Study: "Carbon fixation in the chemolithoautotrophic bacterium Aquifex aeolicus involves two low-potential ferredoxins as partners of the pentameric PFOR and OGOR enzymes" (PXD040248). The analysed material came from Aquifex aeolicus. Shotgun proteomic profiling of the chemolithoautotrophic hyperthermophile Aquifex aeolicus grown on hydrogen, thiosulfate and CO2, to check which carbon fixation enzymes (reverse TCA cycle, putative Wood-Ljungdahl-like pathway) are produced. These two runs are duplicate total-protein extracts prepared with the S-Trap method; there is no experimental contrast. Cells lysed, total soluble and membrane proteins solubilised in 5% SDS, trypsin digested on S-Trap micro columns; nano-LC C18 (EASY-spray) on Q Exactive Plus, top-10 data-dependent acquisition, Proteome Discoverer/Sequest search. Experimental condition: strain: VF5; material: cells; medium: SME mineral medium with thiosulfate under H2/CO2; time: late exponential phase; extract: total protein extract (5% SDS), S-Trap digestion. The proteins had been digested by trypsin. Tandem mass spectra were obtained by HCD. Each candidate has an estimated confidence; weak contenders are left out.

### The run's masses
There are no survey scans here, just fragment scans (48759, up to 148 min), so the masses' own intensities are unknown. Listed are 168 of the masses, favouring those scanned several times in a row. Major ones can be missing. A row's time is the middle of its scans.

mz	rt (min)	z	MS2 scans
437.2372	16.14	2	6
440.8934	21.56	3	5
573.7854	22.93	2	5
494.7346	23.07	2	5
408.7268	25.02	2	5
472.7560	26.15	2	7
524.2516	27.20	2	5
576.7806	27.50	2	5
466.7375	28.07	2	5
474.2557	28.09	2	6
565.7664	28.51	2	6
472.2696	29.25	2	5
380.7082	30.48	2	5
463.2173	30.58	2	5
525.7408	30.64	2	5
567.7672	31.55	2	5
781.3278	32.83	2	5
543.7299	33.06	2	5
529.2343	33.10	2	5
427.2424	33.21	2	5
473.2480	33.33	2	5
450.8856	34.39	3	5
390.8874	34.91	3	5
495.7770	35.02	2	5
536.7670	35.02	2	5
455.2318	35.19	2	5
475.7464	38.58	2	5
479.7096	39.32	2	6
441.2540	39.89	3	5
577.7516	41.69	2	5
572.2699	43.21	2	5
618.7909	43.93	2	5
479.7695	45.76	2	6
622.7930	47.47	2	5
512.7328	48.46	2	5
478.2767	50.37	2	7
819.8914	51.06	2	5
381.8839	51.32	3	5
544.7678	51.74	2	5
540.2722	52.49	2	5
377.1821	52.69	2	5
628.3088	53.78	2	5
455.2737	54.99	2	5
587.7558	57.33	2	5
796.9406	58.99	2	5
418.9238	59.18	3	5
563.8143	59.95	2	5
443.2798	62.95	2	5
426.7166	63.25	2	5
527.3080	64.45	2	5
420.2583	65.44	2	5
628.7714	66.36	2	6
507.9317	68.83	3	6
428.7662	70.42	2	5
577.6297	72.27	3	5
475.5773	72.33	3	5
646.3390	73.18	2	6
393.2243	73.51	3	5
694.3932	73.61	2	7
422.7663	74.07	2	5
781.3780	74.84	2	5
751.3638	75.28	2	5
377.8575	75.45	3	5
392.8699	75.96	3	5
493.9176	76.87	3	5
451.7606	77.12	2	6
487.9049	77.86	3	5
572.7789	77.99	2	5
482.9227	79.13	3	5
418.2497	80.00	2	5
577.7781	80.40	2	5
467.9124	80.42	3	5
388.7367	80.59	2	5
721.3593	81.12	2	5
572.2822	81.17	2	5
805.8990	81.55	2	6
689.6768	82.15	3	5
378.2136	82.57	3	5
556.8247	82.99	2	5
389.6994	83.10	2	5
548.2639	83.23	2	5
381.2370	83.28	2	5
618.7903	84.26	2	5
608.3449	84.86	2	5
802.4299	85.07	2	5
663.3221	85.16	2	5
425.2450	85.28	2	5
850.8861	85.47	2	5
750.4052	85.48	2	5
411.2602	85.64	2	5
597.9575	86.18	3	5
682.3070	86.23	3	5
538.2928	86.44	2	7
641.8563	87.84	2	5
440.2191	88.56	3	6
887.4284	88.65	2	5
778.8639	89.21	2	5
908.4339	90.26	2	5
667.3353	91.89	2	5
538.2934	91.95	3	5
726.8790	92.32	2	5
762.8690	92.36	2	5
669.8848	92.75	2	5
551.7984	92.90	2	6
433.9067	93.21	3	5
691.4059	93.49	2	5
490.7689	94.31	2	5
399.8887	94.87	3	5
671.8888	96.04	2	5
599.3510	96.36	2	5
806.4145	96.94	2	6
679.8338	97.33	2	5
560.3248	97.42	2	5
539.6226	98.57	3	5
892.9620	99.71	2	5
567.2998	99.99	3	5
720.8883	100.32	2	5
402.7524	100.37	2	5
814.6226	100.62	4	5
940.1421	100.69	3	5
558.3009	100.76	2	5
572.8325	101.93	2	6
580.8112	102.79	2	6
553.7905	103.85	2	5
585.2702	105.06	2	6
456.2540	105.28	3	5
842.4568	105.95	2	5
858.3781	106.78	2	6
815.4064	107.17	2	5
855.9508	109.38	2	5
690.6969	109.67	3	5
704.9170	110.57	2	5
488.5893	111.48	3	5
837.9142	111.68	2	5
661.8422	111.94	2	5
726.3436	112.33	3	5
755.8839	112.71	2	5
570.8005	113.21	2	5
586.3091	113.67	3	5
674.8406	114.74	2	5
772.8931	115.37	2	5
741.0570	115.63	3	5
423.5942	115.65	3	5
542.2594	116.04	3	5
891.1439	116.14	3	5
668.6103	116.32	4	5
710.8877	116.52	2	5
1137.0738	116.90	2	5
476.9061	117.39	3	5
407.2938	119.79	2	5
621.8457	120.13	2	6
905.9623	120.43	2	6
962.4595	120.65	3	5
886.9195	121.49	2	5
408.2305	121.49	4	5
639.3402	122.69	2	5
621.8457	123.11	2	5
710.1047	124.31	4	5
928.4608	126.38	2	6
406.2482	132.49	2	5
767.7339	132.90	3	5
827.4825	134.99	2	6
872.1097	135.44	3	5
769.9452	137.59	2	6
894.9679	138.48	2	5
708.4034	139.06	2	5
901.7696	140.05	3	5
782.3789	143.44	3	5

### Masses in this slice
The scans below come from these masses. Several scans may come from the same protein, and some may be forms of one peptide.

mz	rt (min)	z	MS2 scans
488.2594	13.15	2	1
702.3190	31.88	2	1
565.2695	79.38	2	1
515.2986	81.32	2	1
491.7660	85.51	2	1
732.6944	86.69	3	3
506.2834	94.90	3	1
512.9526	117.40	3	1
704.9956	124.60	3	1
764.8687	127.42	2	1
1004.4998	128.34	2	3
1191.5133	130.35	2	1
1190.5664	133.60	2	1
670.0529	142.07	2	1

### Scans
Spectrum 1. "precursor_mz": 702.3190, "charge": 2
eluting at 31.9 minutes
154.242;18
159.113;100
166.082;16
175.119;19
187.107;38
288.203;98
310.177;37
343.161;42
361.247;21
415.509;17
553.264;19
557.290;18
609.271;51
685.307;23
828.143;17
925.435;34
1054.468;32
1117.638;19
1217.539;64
Putative peptide: SVYEDKENEYK
Est. probability: 0.99
From: PilZ domain-containing protein (aq_1687, O67595)
Ion assignments: a2 159.113, b2 187.107, y2 310.177, y4 553.264, y9++ 609.271, y7 925.435, y8 1054.468, y9 1217.539

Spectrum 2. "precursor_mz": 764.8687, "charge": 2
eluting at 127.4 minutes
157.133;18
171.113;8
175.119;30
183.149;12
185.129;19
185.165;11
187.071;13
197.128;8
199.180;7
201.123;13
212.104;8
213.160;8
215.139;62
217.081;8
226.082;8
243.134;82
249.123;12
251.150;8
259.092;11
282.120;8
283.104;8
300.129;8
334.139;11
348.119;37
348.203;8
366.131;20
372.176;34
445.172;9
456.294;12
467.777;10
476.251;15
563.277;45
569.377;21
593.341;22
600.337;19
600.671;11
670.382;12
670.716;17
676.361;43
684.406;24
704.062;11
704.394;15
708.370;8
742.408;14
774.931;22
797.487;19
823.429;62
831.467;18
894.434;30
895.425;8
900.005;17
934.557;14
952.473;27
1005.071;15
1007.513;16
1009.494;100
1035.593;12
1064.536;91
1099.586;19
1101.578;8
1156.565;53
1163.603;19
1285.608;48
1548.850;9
Putative peptide: LEEFGEFLSTAER via the M+1 peak
Est. probability: 0.99
From: PilZ domain-containing protein (aq_1687, O67595)
Ion assignments: y1 175.119, internal GE 187.071, internal LS 201.123, a2 215.139, b2 243.134, internal EE 259.092, internal EFG 334.139, b3 372.176, y4 476.251, y5 563.277, y6 676.361, y7 823.429, y8 952.473, y9 1009.494, y10 1156.565, y11 1285.608

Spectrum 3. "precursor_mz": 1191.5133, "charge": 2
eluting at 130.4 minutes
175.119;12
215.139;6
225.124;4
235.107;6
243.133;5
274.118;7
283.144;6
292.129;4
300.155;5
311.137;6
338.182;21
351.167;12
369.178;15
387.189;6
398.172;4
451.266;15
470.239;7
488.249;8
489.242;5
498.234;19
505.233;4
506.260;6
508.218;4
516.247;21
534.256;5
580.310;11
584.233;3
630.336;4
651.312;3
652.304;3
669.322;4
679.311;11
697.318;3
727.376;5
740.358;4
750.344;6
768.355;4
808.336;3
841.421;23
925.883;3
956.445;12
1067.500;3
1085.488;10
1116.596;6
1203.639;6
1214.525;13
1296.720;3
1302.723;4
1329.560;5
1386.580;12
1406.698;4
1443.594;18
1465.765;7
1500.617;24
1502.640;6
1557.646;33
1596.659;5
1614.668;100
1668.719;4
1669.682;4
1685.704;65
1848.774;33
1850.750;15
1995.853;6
Putative peptide: ELGSFYAGGGGGDEEDNFEIYR
Est. probability: 0.99
From: PilZ domain-containing protein (aq_1687, O67595)
Ion assignments: y1 175.119, a2 215.139, b2-H2O 225.124, internal SF 235.107, b2 243.133, internal GSF-H2O 274.118, internal FY-CO 283.144, internal GSF 292.129, b3 300.155, internal FY 311.137, y2 338.182, b4-H2O 369.178, b4 387.189, internal SFY 398.172, y3 451.266, a5 506.260, b5-H2O 516.247, b5 534.256, y4 580.310, a6 669.322, b6-H2O 679.311, b6 697.318, y5 727.376, a7 740.358, b7-H2O 750.344, b7 768.355, y6 841.421, y7 956.445, y8 1085.488, y9 1214.525, y10 1329.560, y11 1386.580, y12 1443.594, y13 1500.617, y14 1557.646, y15-H2O 1596.659, y15 1614.668, y16 1685.704, y17 1848.774, y18 1995.853

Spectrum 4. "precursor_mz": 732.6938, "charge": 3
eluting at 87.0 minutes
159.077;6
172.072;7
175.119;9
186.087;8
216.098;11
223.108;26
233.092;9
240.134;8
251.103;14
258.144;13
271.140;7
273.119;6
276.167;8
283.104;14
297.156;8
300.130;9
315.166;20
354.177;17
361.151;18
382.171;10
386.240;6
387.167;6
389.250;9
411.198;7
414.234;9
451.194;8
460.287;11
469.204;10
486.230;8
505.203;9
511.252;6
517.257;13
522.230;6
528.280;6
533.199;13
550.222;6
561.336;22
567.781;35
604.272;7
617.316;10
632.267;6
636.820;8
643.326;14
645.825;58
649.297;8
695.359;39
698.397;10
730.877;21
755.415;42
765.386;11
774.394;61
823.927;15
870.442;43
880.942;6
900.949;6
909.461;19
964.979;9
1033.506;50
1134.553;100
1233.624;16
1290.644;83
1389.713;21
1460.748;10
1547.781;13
Putative peptide: none found

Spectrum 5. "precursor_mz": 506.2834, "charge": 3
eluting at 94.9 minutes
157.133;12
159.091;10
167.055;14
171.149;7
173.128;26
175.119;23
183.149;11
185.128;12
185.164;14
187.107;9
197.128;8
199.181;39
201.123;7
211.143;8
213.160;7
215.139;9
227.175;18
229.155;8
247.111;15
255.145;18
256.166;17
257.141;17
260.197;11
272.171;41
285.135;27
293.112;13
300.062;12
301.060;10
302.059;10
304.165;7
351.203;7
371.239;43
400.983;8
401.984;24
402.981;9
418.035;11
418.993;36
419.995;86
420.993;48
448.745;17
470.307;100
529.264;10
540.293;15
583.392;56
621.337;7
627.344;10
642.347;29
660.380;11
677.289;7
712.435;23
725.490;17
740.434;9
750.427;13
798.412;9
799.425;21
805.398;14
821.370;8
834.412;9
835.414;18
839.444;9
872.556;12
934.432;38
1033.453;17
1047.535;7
Putative peptide: IKEDGVYEIVVPR
Est. probability: 0.99
From: Uncharacterized protein aq_900 (aq_900, O67048)
Ion assignments: y1 175.119, y2-NH3 255.145, y2 272.171, y3 371.239, y4 470.307, y5 583.392, b6 642.347, y6 712.435, b9 1047.535

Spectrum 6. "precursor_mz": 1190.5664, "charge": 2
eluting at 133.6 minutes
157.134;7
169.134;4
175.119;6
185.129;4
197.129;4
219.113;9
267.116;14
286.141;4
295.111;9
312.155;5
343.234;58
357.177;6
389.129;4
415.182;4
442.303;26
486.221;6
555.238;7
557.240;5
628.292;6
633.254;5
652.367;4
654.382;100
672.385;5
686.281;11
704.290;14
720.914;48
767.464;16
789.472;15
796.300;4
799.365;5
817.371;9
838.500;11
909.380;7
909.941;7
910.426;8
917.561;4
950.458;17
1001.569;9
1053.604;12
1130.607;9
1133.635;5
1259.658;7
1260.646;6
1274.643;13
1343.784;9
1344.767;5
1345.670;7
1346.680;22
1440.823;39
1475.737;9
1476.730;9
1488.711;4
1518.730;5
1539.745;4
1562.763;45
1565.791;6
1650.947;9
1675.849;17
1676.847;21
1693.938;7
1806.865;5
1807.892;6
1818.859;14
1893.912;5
Putative peptide: ALGDESMISESEEYALPDVPVK via the M+1 peak
Est. probability: 0.99
From: PilZ domain-containing protein (aq_1687, O67595)
Ion assignments: a2 157.134, internal VP-CO 169.134, b2 185.129, internal VP 197.129, internal LGD 286.141, internal PDV 312.155, y3 343.234, b4 357.177, internal GDES 389.129, internal LGDE 415.182, y4 442.303, b5 486.221, b6-H2O 555.238, y6 654.382, b7-H2O 686.281, b7 704.290, y7 767.464, b8-H2O 799.365, b8 817.371, y8 838.500, y9 1001.569, y10 1130.607, y11 1259.658, y12 1346.680, y13 1475.737, y13 M+1 1476.730, y14 1562.763, y15 1675.849, y15 M+1 1676.847, y16 1806.865, y17 1893.912

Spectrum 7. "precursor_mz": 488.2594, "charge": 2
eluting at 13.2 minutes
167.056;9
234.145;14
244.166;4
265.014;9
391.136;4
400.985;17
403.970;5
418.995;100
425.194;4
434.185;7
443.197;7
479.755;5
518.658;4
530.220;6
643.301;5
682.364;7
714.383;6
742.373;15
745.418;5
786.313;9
Putative peptide: ERDELVSK
Est. probability: 0.90
From: Uncharacterized protein aq_900 (aq_900, O67048)
Ion assignments: y2 234.145, prec-NH3++ 479.755, b4 530.220, b5 643.301, a6 714.383, b6 742.373

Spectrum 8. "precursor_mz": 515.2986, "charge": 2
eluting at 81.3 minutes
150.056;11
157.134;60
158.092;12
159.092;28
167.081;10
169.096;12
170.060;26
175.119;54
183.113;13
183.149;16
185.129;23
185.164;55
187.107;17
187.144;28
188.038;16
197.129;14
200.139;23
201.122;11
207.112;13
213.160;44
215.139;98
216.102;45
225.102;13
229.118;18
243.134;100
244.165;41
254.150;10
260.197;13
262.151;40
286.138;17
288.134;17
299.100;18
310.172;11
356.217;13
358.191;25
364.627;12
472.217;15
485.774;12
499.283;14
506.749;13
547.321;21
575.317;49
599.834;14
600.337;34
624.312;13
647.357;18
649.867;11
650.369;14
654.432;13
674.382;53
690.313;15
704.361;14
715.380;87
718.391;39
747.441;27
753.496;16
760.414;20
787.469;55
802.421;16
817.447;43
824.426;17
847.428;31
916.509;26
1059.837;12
Putative peptide: IEIVVVDSR
Est. probability: 0.99
From: Potassium channel protein (aq_303, O66650)
Ion assignments: y1-NH3 158.092, y1 175.119, a2 215.139, b2 243.134, y2 262.151, b3 356.217, y5 575.317, y6 674.382, y7 787.469, y8 916.509

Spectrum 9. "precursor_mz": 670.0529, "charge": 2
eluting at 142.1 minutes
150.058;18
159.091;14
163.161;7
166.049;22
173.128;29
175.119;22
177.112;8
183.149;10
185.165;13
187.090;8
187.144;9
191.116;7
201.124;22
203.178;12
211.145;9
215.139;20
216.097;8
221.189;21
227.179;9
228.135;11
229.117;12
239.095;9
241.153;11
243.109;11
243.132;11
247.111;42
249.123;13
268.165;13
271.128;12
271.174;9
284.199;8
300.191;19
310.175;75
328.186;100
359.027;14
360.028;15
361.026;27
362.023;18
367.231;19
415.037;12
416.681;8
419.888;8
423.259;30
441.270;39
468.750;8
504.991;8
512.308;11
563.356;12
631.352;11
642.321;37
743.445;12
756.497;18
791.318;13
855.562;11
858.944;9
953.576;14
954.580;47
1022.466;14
Putative peptide: unknown

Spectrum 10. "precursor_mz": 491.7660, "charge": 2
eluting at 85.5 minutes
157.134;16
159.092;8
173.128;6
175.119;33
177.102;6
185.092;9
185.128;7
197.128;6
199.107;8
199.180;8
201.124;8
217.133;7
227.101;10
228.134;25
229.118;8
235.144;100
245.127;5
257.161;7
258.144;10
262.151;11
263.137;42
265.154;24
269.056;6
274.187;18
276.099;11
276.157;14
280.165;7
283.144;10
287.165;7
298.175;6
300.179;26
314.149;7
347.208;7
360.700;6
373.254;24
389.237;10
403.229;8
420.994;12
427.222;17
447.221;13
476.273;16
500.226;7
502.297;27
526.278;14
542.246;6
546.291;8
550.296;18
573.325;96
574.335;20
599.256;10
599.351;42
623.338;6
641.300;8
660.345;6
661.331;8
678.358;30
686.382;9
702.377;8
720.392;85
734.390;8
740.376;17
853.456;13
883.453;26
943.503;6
Putative peptide: VYFPSIEK
Est. probability: 0.99
From: PilZ domain-containing protein (aq_1687, O67595)
Ion assignments: a2 235.144, b2-H2O 245.127, y2-H2O 258.144, b2 263.137, y2 276.157, internal PSI-H2O 280.165, y5++ 287.165, internal PSI 298.175, y6++ 360.700, y3 389.237, internal PSIE 427.222, y4 476.273, y5 573.325, y6-H2O 702.377, y6 720.392, y7 883.453
Another precursor seems to contribute: GGEFHAWSPEVVR (3+, m/z 490.91): y1 175.119, y2 274.187, y3 373.254, y4 502.297, b6 599.256, y5 599.351, y6 686.382, y8 943.503

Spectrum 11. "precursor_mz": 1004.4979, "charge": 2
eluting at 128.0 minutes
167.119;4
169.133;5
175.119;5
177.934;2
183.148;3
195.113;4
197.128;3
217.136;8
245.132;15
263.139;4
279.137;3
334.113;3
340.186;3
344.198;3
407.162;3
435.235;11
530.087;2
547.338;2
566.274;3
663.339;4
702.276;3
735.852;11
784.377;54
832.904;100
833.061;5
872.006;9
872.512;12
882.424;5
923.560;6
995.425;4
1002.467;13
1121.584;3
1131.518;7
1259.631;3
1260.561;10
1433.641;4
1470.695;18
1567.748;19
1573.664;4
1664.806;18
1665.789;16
Putative peptide: LMVPPPIEEPLTEEEER
Est. probability: 0.99
From: PilZ domain-containing protein (aq_1687, O67595)
Ion assignments: internal PP-CO 167.119, internal VP-CO 169.133, y1 175.119, internal PP 195.113, internal VP 197.128, a2 217.136, b2 245.132, internal PIE 340.186, b3 344.198, internal PPPIEE 663.339, y12++ 735.852, y13++ 784.377, y14++ 832.904, y8 1002.467, y9 1131.518, y10 1260.561, y12 1470.695, y13 1567.748, y14 1664.806

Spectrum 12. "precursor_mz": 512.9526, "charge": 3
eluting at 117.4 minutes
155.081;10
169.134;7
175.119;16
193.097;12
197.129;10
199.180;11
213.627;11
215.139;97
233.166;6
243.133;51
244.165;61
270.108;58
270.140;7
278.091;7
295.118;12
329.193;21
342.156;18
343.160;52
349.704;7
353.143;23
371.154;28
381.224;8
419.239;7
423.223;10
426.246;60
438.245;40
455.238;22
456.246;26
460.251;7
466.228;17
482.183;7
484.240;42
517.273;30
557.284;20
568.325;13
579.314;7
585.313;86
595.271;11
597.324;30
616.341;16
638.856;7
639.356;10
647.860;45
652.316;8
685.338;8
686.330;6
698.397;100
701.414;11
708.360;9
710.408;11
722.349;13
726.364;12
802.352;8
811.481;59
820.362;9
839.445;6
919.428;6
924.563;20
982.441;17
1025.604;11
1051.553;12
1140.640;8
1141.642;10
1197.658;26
Putative peptide: IEPGDTLILFGHPK
Est. probability: 0.99
From: Potassium channel protein (aq_303, O66650)
Ion assignments: internal PG 155.081, a2 215.139, b2 243.133, y2 244.165, internal PGD 270.108, internal FGH 342.156, y6++ 349.704, internal PGDT 371.154, y3 381.224, y4 438.245, internal LFGH 455.238, internal PGDTL 484.240, y5 585.313, b6-H2O 595.271, internal PGDTLI 597.324, y12-H2O++ 638.856, y12-H2O++ M+1 639.356, y12++ 647.860, y6 698.397, b7-H2O 708.360, b7 726.364, y7 811.481, b8 839.445, y8 924.563, y9 1025.604, y10 1140.640, y10 M+1 1141.642, y11 1197.658

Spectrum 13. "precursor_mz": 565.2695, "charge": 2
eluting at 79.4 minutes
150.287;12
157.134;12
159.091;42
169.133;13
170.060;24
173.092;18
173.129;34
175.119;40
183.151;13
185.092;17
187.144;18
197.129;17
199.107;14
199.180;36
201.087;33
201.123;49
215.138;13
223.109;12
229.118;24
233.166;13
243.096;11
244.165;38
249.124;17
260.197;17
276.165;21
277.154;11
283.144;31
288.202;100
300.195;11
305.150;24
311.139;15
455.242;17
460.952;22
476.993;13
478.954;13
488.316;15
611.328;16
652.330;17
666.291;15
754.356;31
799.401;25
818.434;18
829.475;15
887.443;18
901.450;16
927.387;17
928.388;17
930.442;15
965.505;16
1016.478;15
Putative peptide: (+42.01)-AEFEDAHLR
Est. probability: 0.98
From: PilZ domain-containing protein (aq_1687, O67595)
Ion assignments: y1 175.119, b2 243.096, y2 288.202, y5 611.328, y7 887.443, y8 1016.478

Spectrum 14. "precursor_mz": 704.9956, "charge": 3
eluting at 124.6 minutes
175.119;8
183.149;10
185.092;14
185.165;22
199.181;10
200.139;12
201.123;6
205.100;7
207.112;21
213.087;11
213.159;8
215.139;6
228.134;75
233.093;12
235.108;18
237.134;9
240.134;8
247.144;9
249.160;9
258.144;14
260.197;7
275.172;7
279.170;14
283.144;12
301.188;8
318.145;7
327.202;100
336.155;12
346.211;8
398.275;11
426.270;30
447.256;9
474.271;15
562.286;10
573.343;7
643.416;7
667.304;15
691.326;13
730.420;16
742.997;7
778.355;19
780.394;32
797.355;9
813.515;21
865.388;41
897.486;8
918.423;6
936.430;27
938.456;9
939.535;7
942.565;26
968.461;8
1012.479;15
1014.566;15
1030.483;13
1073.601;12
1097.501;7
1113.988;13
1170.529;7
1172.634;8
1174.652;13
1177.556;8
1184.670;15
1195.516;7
Putative peptide: KEDFFIYSFASSEDTAQK
Est. probability: 0.99
From: Potassium channel protein (aq_303, O66650)
Ion assignments: b2-H2O 240.134, b2 258.144, y2 275.172, y3 346.211, y4 447.256, y5 562.286, b5 667.304, y6 691.326, y7 778.355, b6 780.394, y8 865.388, y9-H2O 918.423, y9 936.430, b8-H2O 1012.479, b8 1030.483, y11 1170.529, b9 1177.556

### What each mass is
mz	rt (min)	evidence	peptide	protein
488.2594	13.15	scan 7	ERDELVSK	aq_900
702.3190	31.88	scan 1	SVYEDKENEYK	PilZ domain-containing protein (O67595)
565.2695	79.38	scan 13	(+42.01)-AEFEDAHLR	PilZ domain-containing protein (O67595)
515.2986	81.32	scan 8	IEIVVVDSR	Potassium channel protein (O66650)
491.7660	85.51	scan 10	VYFPSIEK	PilZ domain-containing protein (O67595)
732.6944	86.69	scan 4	unknown	-
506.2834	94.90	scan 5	IKEDGVYEIVVPR	aq_900
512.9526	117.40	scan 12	IEPGDTLILFGHPK	Potassium channel protein (O66650)
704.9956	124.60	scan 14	KEDFFIYSFASSEDTAQK	Potassium channel protein (O66650)
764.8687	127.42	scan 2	LEEFGEFLSTAER via the M+1 peak	PilZ domain-containing protein (O67595)
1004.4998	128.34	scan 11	LMVPPPIEEPLTEEEER	PilZ domain-containing protein (O67595)
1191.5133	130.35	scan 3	ELGSFYAGGGGGDEEDNFEIYR	PilZ domain-containing protein (O67595)
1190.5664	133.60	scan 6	ALGDESMISESEEYALPDVPVK via the M+1 peak	PilZ domain-containing protein (O67595)
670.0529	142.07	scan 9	unknown	-

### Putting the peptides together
- Scans 1, 2, 3, 6, 10, 11 and 13: 7 peptides of PilZ domain-containing protein (aq_1687, O67595). These scans cover residues 2-10, 110-139, 286-296, 325-346, 402-409 and 422-443 of its 480 residues.
- Scans 5 and 7: 2 peptides of Uncharacterized protein aq_900 (aq_900, O67048). These scans cover residues 76-88 and 104-111 of its 123 residues.
- Scans 8, 12 and 14: 3 peptides of Potassium channel protein (aq_303, O66650). These scans cover residues 154-162, 223-240 and 338-351 of its 368 residues.